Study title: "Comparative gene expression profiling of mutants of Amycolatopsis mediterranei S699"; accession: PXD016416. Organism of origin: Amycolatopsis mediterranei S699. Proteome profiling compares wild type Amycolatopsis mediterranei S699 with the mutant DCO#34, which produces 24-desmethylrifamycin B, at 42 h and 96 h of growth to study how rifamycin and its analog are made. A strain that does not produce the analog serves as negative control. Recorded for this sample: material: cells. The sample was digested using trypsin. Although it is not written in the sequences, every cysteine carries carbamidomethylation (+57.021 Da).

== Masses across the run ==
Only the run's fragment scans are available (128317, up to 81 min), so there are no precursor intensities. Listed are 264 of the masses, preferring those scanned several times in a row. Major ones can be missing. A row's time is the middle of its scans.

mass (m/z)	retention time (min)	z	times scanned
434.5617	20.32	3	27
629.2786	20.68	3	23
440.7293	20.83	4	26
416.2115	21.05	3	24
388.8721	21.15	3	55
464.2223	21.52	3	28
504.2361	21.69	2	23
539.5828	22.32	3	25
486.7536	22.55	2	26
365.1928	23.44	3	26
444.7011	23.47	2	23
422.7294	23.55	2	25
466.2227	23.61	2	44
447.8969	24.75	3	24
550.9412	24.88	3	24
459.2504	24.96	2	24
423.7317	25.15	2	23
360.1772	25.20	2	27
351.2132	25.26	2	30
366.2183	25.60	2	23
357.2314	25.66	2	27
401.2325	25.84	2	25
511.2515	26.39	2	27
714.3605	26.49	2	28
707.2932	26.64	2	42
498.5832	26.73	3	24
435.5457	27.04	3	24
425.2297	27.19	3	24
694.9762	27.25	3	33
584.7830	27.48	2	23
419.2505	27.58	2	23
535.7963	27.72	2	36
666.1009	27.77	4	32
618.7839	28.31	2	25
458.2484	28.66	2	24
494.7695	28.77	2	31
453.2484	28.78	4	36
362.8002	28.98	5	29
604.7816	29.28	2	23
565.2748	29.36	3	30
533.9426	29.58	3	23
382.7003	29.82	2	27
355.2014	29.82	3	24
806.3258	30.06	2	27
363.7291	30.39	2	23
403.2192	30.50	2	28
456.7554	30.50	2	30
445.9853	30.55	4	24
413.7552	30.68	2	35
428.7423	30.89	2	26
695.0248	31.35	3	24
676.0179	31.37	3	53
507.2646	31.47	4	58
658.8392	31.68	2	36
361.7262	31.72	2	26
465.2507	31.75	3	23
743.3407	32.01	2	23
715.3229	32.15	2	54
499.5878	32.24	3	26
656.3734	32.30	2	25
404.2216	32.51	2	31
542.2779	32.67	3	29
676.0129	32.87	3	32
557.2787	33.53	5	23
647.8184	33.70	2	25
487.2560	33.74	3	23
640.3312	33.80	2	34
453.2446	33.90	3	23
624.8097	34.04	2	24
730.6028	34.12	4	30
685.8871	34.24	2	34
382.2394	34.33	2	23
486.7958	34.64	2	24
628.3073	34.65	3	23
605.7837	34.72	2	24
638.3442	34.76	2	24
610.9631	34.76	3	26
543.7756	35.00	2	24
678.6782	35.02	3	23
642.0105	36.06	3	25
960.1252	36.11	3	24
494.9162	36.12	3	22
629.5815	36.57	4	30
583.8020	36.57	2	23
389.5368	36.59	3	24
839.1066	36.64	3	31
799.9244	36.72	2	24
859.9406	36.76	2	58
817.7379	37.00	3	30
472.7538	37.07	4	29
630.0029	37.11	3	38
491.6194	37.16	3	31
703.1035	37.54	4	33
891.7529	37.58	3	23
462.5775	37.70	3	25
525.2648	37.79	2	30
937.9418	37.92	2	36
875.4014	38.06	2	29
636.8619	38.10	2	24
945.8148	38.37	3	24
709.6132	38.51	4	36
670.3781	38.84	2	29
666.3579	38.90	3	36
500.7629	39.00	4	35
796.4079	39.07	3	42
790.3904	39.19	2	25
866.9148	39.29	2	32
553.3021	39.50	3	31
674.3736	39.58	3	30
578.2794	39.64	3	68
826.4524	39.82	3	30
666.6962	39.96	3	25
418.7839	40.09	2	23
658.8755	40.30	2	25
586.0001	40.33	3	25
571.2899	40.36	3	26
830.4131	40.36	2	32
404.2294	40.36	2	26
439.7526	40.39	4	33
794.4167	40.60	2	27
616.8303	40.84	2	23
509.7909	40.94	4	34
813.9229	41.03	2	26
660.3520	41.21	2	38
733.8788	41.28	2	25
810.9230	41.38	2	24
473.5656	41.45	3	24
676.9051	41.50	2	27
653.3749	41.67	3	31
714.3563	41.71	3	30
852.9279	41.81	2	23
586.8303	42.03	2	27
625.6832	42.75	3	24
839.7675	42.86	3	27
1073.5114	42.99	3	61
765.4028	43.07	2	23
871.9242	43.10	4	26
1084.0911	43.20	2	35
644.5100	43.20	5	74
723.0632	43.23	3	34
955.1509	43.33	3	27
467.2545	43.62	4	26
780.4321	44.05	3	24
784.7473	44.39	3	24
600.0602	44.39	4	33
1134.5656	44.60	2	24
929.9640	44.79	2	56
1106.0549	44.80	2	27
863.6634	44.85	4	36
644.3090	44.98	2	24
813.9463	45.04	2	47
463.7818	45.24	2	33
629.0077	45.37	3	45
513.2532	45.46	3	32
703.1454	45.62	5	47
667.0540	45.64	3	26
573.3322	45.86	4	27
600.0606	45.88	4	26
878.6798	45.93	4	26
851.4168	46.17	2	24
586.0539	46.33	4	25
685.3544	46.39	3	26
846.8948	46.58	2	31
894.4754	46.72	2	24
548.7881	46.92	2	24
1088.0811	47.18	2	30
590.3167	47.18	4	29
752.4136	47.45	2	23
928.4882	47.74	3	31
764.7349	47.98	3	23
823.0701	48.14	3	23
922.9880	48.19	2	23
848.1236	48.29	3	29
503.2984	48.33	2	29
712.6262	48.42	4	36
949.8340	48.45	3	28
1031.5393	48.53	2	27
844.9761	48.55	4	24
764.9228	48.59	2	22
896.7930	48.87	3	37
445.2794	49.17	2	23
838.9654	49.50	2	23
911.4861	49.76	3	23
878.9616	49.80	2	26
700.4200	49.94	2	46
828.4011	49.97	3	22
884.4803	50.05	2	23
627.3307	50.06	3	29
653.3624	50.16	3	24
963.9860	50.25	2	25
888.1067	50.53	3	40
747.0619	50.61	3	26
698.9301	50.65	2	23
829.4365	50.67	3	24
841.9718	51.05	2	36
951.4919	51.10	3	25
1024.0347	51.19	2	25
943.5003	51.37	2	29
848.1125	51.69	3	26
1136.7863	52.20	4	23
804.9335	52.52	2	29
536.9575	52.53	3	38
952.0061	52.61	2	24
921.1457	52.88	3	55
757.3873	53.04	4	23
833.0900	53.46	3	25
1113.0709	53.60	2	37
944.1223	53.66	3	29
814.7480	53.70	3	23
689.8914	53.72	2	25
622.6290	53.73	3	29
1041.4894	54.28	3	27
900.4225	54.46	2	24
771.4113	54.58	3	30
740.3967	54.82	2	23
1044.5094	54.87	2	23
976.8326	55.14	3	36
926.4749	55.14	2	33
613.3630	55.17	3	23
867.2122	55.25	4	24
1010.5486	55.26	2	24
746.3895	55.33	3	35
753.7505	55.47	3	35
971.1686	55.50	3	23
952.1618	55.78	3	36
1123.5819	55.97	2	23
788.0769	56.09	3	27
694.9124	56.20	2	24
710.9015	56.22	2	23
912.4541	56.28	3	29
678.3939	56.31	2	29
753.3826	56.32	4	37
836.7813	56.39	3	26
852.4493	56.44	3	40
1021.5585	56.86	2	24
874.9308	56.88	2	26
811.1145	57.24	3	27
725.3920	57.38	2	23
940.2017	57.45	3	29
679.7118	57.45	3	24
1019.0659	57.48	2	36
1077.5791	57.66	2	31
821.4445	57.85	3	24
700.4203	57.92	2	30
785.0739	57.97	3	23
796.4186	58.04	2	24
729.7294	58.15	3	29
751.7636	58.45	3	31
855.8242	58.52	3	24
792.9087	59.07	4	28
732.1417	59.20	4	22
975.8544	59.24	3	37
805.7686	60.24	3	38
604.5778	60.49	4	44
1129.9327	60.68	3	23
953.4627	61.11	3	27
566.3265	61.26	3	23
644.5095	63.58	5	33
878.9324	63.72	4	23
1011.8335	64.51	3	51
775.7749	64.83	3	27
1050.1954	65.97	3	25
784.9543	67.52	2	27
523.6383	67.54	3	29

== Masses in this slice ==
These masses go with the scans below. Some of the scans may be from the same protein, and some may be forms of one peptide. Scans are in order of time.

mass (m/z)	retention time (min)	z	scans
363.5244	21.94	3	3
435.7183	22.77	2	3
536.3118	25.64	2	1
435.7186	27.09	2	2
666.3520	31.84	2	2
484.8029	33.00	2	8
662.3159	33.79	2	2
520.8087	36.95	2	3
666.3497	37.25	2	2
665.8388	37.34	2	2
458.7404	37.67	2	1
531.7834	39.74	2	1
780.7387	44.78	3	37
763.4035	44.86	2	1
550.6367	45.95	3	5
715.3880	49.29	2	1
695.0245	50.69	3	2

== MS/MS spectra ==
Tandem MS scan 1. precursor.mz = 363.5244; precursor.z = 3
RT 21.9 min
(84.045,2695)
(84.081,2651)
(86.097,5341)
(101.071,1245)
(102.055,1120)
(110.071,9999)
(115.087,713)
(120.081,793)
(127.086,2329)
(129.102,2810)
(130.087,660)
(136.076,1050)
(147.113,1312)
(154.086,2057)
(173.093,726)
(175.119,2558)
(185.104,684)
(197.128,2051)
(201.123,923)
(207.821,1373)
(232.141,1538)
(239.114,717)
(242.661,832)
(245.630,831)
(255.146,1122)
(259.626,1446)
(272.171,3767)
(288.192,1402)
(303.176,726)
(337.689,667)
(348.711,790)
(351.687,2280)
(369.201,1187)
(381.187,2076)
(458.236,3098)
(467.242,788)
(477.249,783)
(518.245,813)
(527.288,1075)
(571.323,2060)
Suggested sequence: HTAAHLGEPR
Assignment confidence: 99%
Labelled peaks:
E-H2O immonium: 84.045
L/I immonium: 86.097
E immonium: 102.055
H immonium: 110.071
internal TA: 173.093
y1: 175.119
b2: 239.114
y2-NH3: 255.146
b5 2+: 259.626
y2: 272.171
b4: 381.187
y4: 458.236
y9-H2O 2+: 467.242
b5: 518.245
y5: 571.323

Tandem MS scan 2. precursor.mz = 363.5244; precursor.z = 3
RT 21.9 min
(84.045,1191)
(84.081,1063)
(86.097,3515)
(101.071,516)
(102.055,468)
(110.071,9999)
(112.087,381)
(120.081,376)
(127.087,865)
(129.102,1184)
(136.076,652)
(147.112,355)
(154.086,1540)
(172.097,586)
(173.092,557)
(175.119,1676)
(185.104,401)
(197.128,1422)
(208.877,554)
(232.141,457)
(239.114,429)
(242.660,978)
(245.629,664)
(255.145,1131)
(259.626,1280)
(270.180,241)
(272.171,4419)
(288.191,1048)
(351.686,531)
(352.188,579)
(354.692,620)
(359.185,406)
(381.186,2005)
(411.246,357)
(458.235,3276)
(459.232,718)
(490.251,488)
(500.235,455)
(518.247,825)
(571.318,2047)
The same precursor as scan 1 and at about the same time. Shared peaks include scan 1's b2, b4, b5, b5 2+, y1, y2, y4 and y5.
Suggested sequence: HTAAHLGEPR
Assignment confidence: 99%
Labelled peaks:
E-H2O immonium: 84.045
L/I immonium: 86.097
E immonium: 102.055
H immonium: 110.071
R-NH3 immonium: 112.087
internal TA: 173.092
y1: 175.119
b2: 239.114
y2-NH3: 255.145
b5 2+: 259.626
y2: 272.171
y6 2+: 354.692
b4: 381.186
y4: 458.235
a5: 490.251
b5-H2O: 500.235
b5: 518.247
y5: 571.318

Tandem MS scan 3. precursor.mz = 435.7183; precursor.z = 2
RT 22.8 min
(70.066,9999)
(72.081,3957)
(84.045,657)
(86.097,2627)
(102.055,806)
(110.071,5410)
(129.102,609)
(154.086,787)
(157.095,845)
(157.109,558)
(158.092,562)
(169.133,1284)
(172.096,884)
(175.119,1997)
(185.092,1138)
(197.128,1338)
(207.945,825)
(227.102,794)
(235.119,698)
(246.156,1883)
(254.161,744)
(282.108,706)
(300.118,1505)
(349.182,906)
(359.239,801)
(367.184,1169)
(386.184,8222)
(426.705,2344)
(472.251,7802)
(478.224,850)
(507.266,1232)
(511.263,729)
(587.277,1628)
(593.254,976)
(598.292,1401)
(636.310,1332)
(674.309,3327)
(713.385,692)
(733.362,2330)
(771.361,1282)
Suggested sequence: VPSDPEAR
Assignment confidence: 99%
Labelled peaks:
P immonium: 70.066
V immonium: 72.081
E-H2O immonium: 84.045
E immonium: 102.055
internal PS-CO: 157.095
y1-H2O: 157.109
y1-NH3: 158.092
a2: 169.133
y1: 175.119
internal PS: 185.092
b2: 197.128
internal PE: 227.102
y2: 246.156
internal PSD-H2O: 282.108
internal PSD: 300.118
y7 2+: 386.184
y4: 472.251
b5-H2O: 478.224
y5: 587.277
y6: 674.309
y7: 771.361

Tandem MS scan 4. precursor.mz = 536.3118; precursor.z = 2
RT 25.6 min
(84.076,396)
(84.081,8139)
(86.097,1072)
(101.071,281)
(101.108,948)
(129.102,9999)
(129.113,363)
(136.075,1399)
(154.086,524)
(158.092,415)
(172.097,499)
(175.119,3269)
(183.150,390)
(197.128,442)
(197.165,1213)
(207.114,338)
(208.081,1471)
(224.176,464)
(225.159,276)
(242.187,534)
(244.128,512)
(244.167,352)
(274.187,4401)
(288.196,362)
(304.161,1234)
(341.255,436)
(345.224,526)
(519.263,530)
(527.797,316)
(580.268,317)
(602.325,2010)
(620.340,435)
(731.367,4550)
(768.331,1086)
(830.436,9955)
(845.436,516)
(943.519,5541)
Suggested sequence: KLVEQEAVR
Assignment confidence: 99%
Labelled peaks:
K-NH3 immonium: 84.081
L/I immonium: 86.097
Q immonium: 101.071
a1: 101.108
R immonium: 129.113
y1-NH3: 158.092
y1: 175.119
b2-H2O: 224.176
b2-NH3: 225.159
b2: 242.187
y2: 274.187
b3: 341.255
y3: 345.224
p-NH3 2+: 527.797
y5: 602.325
y6: 731.367
y7: 830.436
y8: 943.519

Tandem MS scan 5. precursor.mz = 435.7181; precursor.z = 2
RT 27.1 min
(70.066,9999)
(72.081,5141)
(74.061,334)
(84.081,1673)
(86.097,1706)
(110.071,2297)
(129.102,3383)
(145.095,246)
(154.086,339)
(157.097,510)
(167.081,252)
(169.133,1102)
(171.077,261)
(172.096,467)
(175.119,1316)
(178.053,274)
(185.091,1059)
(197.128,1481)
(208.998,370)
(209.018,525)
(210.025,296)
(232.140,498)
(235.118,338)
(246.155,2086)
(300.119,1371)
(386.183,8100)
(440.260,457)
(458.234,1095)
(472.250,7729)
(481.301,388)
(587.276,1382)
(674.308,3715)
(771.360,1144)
Same precursor as scan 3, but 4 min later. Shared peaks include scan 3's b2, y1, y2, y4, y5, y6, y7 and y7 2+.
Suggested sequence: VPSDPEAR
Assignment confidence: 99%
Labelled peaks:
P immonium: 70.066
V immonium: 72.081
internal PS-CO: 157.097
internal PS-H2O: 167.081
a2: 169.133
y1: 175.119
internal PS: 185.091
b2: 197.128
y2: 246.155
internal PSD: 300.119
y7 2+: 386.183
y4: 472.250
y5: 587.276
y6: 674.308
y7: 771.360

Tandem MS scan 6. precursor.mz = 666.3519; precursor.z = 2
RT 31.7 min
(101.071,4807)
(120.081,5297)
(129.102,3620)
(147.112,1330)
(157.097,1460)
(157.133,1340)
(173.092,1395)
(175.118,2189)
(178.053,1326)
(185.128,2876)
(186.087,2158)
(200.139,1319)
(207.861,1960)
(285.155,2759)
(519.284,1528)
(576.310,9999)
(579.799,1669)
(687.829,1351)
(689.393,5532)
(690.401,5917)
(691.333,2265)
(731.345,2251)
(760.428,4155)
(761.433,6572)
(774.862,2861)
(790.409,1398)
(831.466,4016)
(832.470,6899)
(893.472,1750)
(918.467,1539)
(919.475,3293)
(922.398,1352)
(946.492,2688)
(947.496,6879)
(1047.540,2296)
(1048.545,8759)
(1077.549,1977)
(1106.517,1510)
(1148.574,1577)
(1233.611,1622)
Suggested sequence: VGQTDAAIGSSGLR
Assignment confidence: 99%
Labelled peaks:
Q immonium: 101.071
a2: 129.102
b2: 157.097
y1: 175.118
b3: 285.155
y5: 519.284
y6: 576.310
y7: 689.393
y8: 760.428
y9: 831.466
y10: 946.492
y11: 1047.540

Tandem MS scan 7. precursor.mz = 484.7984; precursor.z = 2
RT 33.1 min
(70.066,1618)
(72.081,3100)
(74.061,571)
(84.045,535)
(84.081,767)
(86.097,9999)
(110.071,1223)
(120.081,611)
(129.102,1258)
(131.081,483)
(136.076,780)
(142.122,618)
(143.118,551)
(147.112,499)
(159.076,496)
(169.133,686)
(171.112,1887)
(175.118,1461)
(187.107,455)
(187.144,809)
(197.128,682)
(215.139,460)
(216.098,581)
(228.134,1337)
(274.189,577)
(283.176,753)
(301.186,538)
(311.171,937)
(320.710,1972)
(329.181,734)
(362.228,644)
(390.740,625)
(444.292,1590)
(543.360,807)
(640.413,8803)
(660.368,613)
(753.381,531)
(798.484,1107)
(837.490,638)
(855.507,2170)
Suggested sequence: LGGTPVAVVR
Assignment confidence: 99%
Labelled peaks:
P immonium: 70.066
V immonium: 72.081
T immonium: 74.061
L/I immonium: 86.097
internal GT-CO: 131.081
a2: 143.118
internal GT: 159.076
internal PV-CO: 169.133
b2: 171.112
y1: 175.118
internal PV: 197.128
internal GGT: 216.098
b3: 228.134
y2: 274.189
a4: 301.186
b4-H2O: 311.171
y6 2+: 320.710
b4: 329.181
y7-H2O 2+: 362.228
y8-H2O 2+: 390.740
y4: 444.292
y5: 543.360
y6: 640.413
y8: 798.484
y9-H2O: 837.490
y9: 855.507

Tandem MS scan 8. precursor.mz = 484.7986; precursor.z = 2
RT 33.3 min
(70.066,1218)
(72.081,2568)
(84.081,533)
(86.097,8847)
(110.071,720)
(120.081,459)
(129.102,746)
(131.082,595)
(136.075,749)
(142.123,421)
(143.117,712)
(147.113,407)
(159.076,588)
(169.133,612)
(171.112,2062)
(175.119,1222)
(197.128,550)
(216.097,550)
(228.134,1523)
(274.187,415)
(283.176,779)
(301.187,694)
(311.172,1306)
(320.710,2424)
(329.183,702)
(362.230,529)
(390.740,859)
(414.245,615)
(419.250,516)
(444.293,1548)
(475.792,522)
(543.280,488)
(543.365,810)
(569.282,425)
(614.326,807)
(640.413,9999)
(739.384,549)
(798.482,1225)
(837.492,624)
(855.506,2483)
Same precursor as scan 7 and at about the same time. The peaks in common include that scan's y1, y2, y4, y5, y6, y6 2+, y8 and y9.
Suggested sequence: LGGTPVAVVR
Assignment confidence: 99%
Labelled peaks:
P immonium: 70.066
V immonium: 72.081
L/I immonium: 86.097
internal GT-CO: 131.082
a2: 143.117
internal GT: 159.076
internal PV-CO: 169.133
b2: 171.112
y1: 175.119
internal PV: 197.128
internal GGT: 216.097
b3: 228.134
y2: 274.187
a4: 301.187
b4-H2O: 311.172
y6 2+: 320.710
b4: 329.183
y7-H2O 2+: 362.230
y8-H2O 2+: 390.740
y9-H2O 2+: 419.250
y4: 444.293
p-H2O 2+: 475.792
y5: 543.365
y6: 640.413
y8: 798.482
y9-H2O: 837.492
y9: 855.506

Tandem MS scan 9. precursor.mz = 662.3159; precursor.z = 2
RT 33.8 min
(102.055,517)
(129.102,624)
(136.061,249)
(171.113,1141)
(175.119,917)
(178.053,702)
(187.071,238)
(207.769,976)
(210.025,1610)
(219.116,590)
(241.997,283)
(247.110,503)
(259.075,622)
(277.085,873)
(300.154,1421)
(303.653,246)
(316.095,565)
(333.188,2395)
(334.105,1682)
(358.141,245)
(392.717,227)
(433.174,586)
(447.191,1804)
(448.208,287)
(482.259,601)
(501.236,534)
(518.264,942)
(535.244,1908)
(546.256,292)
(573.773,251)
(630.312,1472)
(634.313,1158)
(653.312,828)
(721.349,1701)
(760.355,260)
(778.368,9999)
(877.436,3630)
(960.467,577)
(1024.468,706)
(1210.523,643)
Suggested sequence: LGEM(ox)VGSVSDGTR
Assignment confidence: 99%
Labelled peaks:
E immonium: 102.055
b2: 171.113
y1: 175.119
internal GE: 187.071
internal M(ox)V-CO: 219.116
internal M(ox)V: 247.110
internal EM(ox)-H2O: 259.075
internal EM(ox): 277.085
b3: 300.154
internal GEM(ox)-H2O: 316.095
y3: 333.188
internal GEM(ox): 334.105
internal GEM(ox)V: 433.174
b4: 447.191
y4: 448.208
b5-CH4SO: 482.259
a5: 518.264
y5: 535.244
b5: 546.256
p-CH4SO 2+: 630.312
y6: 634.313
p-H2O 2+: 653.312
y7: 721.349
y8-H2O: 760.355
y8: 778.368
y9: 877.436
y10-CH4SO: 960.467
y10: 1024.468
y12: 1210.523

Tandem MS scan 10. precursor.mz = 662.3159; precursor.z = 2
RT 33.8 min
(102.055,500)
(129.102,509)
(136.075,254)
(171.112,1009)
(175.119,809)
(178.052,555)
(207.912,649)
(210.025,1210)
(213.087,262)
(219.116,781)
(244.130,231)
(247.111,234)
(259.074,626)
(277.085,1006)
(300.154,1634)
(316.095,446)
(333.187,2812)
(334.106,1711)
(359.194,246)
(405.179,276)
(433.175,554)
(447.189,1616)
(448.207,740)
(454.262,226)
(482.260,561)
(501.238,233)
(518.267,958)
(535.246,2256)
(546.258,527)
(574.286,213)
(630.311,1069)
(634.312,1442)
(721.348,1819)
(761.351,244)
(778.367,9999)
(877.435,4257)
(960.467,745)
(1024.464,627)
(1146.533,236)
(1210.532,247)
Same precursor as scan 9 and at about the same time. Shared peaks include scan 9's y3, y5, y6, y7, y8, y9, y10 and y12.
Suggested sequence: LGEM(ox)VGSVSDGTR
Assignment confidence: 99%
Labelled peaks:
E immonium: 102.055
b2: 171.112
y1: 175.119
internal M(ox)V-CO: 219.116
internal VGS: 244.130
internal M(ox)V: 247.111
internal EM(ox)-H2O: 259.074
internal EM(ox): 277.085
b3: 300.154
internal GEM(ox)-H2O: 316.095
y3: 333.187
internal GEM(ox): 334.106
internal GEM(ox)V: 433.175
b4: 447.189
b5-CH4SO: 482.260
y5: 535.246
b5: 546.258
p-CH4SO 2+: 630.311
y6: 634.312
y7: 721.348
y8: 778.367
y9: 877.435
y10-CH4SO: 960.467
y10: 1024.464
y12-CH4SO: 1146.533
y12: 1210.532

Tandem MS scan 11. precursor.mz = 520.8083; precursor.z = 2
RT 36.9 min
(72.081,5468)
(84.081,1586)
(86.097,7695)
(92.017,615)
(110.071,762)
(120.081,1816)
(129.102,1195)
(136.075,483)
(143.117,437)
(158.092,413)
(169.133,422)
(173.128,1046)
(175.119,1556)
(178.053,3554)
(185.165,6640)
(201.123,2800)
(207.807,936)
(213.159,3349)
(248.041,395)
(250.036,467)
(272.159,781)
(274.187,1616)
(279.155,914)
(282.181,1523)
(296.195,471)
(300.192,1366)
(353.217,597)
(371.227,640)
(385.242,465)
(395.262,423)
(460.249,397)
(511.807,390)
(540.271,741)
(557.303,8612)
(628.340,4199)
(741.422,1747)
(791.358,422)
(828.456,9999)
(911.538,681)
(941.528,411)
Suggested sequence: VLSLAPGEVR
Assignment confidence: 99%
Labelled peaks:
V immonium: 72.081
L/I immonium: 86.097
y1-NH3: 158.092
internal LS-CO: 173.128
y1: 175.119
a2: 185.165
internal LS: 201.123
b2: 213.159
internal SLA: 272.159
y2: 274.187
y5 2+: 279.155
b3-H2O: 282.181
b3: 300.192
internal LSLA: 385.242
b4-H2O: 395.262
y4: 460.249
p-H2O 2+: 511.807
y5-NH3: 540.271
y5: 557.303
y6: 628.340
y7: 741.422
y8: 828.456

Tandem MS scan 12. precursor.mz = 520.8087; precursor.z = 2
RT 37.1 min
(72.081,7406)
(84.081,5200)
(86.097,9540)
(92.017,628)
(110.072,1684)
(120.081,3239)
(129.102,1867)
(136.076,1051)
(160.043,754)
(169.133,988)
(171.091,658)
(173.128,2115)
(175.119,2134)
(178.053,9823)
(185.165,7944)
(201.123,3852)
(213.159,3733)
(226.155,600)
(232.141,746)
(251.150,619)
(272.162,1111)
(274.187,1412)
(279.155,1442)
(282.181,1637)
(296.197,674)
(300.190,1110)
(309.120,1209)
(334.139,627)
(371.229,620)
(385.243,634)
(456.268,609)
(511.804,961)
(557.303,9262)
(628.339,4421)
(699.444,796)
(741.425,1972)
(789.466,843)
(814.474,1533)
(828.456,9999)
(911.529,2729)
Same precursor as scan 11 and at about the same time. Shared peaks include that scan's b3, y1, y2, y5, y5 2+, y6, y7 and y8.
Suggested sequence: VLSLAPGEVR
Assignment confidence: 99%
Labelled peaks:
V immonium: 72.081
L/I immonium: 86.097
internal LS-CO: 173.128
y1: 175.119
a2: 185.165
internal LS: 201.123
b2: 213.159
internal SLA: 272.162
y2: 274.187
y5 2+: 279.155
b3-H2O: 282.181
b3: 300.190
internal LSLA: 385.243
p-H2O 2+: 511.804
y5: 557.303
y6: 628.339
y7: 741.425
y8: 828.456

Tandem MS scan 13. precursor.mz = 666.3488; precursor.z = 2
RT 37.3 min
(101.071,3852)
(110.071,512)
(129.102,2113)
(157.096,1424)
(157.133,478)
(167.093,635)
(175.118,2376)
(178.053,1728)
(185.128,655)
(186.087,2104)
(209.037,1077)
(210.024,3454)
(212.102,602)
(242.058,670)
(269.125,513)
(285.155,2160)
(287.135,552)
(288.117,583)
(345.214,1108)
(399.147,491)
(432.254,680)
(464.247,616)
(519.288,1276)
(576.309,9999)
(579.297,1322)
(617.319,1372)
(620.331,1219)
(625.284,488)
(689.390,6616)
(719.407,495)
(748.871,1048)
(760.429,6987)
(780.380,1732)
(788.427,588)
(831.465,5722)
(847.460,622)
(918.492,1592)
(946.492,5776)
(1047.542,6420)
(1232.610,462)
The same precursor as scan 6, but 6 min later. Shared peaks include that scan's y1, y5, y6, y7, y8, y9, y10 and y11.
Suggested sequence: VGQTDAAIGSSGLR
Assignment confidence: 99%
Labelled peaks:
Q immonium: 101.071
a2: 129.102
b2: 157.096
internal AI-CO: 157.133
y1: 175.118
internal AI: 185.128
internal GQ: 186.087
internal GQT-H2O: 269.125
b3: 285.155
internal GQT: 287.135
internal TDA: 288.117
y4: 432.254
y5: 519.288
y6: 576.309
y12-H2O 2+: 579.297
b7-H2O: 625.284
y7: 689.390
y8: 760.429
y9: 831.465
y10: 946.492
y11: 1047.542
y13: 1232.610

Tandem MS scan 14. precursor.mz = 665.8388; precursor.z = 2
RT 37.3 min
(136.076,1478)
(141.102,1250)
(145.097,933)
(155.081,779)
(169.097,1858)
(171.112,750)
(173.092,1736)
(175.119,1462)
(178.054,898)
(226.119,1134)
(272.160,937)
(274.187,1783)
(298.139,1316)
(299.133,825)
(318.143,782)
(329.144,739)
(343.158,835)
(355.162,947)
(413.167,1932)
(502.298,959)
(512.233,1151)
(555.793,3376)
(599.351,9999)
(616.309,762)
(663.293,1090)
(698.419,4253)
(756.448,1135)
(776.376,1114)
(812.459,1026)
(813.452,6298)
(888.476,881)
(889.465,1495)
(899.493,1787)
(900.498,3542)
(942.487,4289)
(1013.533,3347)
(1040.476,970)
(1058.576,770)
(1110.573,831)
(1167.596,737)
Suggested sequence: YGPAEDVPVEVR
Assignment confidence: 99%
Labelled peaks:
Y immonium: 136.076
internal PA-CO: 141.102
internal GP: 155.081
internal PA: 169.097
y1: 175.119
internal GPA: 226.119
y2: 274.187
internal PAE: 298.139
b3: 318.143
internal GPAE: 355.162
internal PAED: 413.167
y4: 502.298
internal PAEDV: 512.233
y10 2+: 555.793
y5: 599.351
y6: 698.419
y7: 813.452
y8: 942.487
y9: 1013.533
y10: 1110.573
y11: 1167.596

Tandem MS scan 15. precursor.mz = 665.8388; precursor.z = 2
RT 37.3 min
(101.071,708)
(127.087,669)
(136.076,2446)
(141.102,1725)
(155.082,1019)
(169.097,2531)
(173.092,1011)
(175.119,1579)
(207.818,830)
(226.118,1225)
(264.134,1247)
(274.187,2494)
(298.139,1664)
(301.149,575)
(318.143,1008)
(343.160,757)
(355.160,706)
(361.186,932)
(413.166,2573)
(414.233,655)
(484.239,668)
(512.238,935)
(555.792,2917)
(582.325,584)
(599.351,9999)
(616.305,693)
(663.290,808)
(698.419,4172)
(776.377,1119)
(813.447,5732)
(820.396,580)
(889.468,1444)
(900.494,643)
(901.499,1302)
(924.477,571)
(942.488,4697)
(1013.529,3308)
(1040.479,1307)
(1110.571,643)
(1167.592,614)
Same precursor as scan 14 and at about the same time. Shared peaks include that scan's y5, y6, y7, y8, y9, y10, y10 2+ and y11.
Suggested sequence: YGPAEDVPVEVR
Assignment confidence: 99%
Labelled peaks:
internal GP-CO: 127.087
Y immonium: 136.076
internal PA-CO: 141.102
internal GP: 155.082
internal PA: 169.097
y1: 175.119
internal GPA: 226.118
y2: 274.187
internal PAE: 298.139
b3: 318.143
internal GPAE: 355.160
internal PAED: 413.166
internal PAEDV: 512.238
y10 2+: 555.792
y5-NH3: 582.325
y5: 599.351
y6: 698.419
y7: 813.447
y8-H2O: 924.477
y8: 942.488
y9: 1013.529
y10: 1110.571
y11: 1167.592

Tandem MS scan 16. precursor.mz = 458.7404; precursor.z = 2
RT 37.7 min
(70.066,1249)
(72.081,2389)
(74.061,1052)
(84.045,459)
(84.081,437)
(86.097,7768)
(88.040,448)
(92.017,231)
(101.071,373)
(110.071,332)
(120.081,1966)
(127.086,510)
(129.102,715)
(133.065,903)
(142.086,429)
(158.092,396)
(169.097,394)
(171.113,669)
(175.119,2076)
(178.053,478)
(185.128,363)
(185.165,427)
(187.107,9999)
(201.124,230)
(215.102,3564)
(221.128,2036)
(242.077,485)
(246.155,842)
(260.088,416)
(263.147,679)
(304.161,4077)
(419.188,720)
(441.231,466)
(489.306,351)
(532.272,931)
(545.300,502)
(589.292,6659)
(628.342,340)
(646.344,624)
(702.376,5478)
Suggested sequence: DVLGLDER
Assignment confidence: 99%
Labelled peaks:
V immonium: 72.081
E-H2O immonium: 84.045
L/I immonium: 86.097
a1: 88.040
y1-NH3: 158.092
internal LG: 171.113
y1: 175.119
a2: 187.107
b2: 215.102
y2: 304.161
y3: 419.188
y4: 532.272
y5: 589.292
y6: 702.376

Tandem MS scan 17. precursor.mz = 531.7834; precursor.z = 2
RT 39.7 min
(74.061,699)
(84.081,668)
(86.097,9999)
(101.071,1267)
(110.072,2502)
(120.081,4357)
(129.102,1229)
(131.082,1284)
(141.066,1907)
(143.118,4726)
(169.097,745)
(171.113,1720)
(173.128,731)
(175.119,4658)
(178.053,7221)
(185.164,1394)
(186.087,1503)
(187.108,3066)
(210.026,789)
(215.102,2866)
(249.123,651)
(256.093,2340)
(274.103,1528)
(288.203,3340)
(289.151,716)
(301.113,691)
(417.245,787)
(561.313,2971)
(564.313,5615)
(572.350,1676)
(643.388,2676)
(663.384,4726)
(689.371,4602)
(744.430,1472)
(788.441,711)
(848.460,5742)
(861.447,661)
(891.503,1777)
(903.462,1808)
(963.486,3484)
Suggested sequence: VDGQVFELR
Assignment confidence: 99%
Labelled peaks:
L/I immonium: 86.097
Q immonium: 101.071
F immonium: 120.081
y1: 175.119
internal GQ: 186.087
a2: 187.108
b2: 215.102
y2: 288.203
internal DGQ: 301.113
y3: 417.245
y4: 564.313
y5: 663.384
y7: 848.460
y8: 963.486

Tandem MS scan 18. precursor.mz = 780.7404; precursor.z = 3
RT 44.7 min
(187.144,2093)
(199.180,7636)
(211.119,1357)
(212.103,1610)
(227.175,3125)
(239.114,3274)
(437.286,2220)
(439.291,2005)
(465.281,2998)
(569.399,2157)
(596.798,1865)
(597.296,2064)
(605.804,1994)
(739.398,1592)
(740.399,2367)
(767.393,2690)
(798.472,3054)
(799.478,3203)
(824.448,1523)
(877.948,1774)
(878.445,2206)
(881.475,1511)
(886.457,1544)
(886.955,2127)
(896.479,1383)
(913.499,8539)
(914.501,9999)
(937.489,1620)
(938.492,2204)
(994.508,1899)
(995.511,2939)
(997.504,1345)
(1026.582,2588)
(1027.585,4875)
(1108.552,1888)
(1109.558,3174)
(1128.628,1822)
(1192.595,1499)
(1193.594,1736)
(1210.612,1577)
Suggested sequence: no peptide assigned

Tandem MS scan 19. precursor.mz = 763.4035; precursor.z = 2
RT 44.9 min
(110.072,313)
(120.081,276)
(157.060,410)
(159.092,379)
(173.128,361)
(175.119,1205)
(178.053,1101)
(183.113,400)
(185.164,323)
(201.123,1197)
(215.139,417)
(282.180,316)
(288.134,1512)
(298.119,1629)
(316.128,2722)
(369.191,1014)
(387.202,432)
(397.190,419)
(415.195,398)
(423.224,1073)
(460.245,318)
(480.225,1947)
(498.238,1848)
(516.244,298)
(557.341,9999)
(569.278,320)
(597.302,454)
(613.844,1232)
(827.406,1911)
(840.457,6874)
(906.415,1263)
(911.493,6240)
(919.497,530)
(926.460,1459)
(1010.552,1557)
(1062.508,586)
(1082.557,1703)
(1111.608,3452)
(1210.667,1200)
Suggested sequence: EWVTVAPADPATLR
Assignment confidence: 99%
Labelled peaks:
W immonium: 159.092
internal VT-CO: 173.128
y1: 175.119
internal VT-H2O: 183.113
internal VT: 201.123
internal TL: 215.139
a2: 288.134
b2-H2O: 298.119
b2: 316.128
a3: 387.202
b3-H2O: 397.190
b3: 415.195
b4-H2O: 498.238
b4: 516.244
y5: 557.341
b5-H2O: 597.302
y8: 840.457
y9: 911.493
y10: 1010.552
y11: 1111.608
y12: 1210.667

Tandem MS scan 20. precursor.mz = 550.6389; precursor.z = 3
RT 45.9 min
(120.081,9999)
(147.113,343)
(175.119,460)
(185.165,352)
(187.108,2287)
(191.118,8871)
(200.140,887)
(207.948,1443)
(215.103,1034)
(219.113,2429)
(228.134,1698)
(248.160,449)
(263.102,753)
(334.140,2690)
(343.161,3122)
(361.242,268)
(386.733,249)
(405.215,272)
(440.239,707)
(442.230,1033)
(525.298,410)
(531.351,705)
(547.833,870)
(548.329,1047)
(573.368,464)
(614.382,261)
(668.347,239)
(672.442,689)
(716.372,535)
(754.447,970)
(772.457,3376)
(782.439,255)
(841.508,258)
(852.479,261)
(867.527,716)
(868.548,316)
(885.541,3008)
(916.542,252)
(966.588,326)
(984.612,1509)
Suggested sequence: unknown

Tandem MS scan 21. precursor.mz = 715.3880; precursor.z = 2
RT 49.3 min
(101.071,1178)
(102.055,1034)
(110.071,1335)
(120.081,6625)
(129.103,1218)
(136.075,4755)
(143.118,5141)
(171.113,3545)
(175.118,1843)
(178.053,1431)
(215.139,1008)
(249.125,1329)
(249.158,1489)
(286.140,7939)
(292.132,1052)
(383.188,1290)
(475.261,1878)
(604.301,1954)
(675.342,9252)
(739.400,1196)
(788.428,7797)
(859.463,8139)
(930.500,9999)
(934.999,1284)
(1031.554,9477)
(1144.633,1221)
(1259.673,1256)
Suggested sequence: AVDLTAAIAEAAGTR
Assignment confidence: 99%
Labelled peaks:
E immonium: 102.055
a2: 143.118
b2: 171.113
y1: 175.118
internal LT: 215.139
b3: 286.140
y5: 475.261
y6: 604.301
y7: 675.342
y8: 788.428
y9: 859.463
y10: 930.500
y11: 1031.554
y12: 1144.633

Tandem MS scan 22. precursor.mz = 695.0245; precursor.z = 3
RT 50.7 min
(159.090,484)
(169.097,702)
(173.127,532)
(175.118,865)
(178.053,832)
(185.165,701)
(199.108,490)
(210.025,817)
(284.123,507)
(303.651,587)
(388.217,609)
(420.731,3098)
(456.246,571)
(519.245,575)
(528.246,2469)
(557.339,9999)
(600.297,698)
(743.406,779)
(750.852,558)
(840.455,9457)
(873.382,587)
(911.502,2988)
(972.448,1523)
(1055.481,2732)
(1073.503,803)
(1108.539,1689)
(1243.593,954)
Relative to scan 19, this peptide measures about 557.26 Da heavier. Shared peaks include scan 19's y1, y5, y8 and y9. Moved by the same mass: that scan's b2 to 873.382 (b8 here), b3 to 972.448 (b9 here), b4 to 1073.503 (b10 here).
Suggested sequence: AGTDGREWVTVAPADPATLR
Assignment confidence: 90%
Labelled peaks:
W immonium: 159.090
internal AP: 169.097
y1: 175.118
internal PAD: 284.123
y8 2+: 420.731
y9 2+: 456.246
b10-H2O 2+: 528.246
y5: 557.339
y7: 743.406
y8: 840.455
b8: 873.382
y9: 911.502
b9: 972.448
b10-H2O: 1055.481
b10: 1073.503
b12: 1243.593

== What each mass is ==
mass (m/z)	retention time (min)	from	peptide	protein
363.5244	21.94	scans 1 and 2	HTAAHLGEPR	fbiD
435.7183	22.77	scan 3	VPSDPEAR	F420-0--gamma-glutamyl ligase (A0A9R0NS18)
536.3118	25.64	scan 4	KLVEQEAVR	F420-0--gamma-glutamyl ligase (A0A9R0NS18)
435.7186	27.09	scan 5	VPSDPEAR	F420-0--gamma-glutamyl ligase (A0A9R0NS18)
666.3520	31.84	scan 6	VGQTDAAIGSSGLR	F420-0--gamma-glutamyl ligase (A0A9R0NS18)
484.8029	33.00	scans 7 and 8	LGGTPVAVVR	F420-0--gamma-glutamyl ligase (A0A9R0NS18)
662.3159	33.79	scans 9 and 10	LGEM(ox)VGSVSDGTR	ESX secretion-associated protein EspG (A0A9R0UE16)
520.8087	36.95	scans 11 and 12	VLSLAPGEVR	5-deoxy-glucuronate isomerase (A0A9R0NTK6)
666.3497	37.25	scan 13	VGQTDAAIGSSGLR	F420-0--gamma-glutamyl ligase (A0A9R0NS18)
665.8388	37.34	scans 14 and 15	YGPAEDVPVEVR	5-deoxy-glucuronate isomerase (A0A9R0NTK6)
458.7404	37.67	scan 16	DVLGLDER	F420-0--gamma-glutamyl ligase (A0A9R0NS18)
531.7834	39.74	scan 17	VDGQVFELR	5-deoxy-glucuronate isomerase (A0A9R0NTK6)
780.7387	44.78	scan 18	unassigned	-
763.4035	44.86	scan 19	EWVTVAPADPATLR	ESX secretion-associated protein EspG (A0A9R0UE16)
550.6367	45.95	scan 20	unassigned	-
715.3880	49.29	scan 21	AVDLTAAIAEAAGTR	fbiD
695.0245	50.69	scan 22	AGTDGREWVTVAPADPATLR	ESX secretion-associated protein EspG (A0A9R0UE16)

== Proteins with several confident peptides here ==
- Scans 1, 2 and 21: 2 peptides of Phosphoenolpyruvate guanylyltransferase (fbiD, A0A9R0NTE5). These scans cover residues 113-127 and 197-206 of its 206 residues.
- Scans 3, 4, 5, 6, 7, 8, 13 and 16: 5 peptides of F420-0--gamma-glutamyl ligase (RAM_05200, A0A9R0NS18). These scans cover residues 63-70, 76-84, 158-171, 209-218 and 410-417 of its 448 residues.
- Scans 9, 10, 19 and 22: 3 peptides of ESX secretion-associated protein EspG (RAM_44890, A0A9R0UE16). These scans cover residues 238-257 and 260-272 of its 272 residues.
- Scans 11, 12, 14, 15 and 17: 3 peptides of 5-deoxy-glucuronate isomerase (RAM_09550, A0A9R0NTK6). These scans cover residues 34-43, 65-73 and 119-130 of its 296 residues.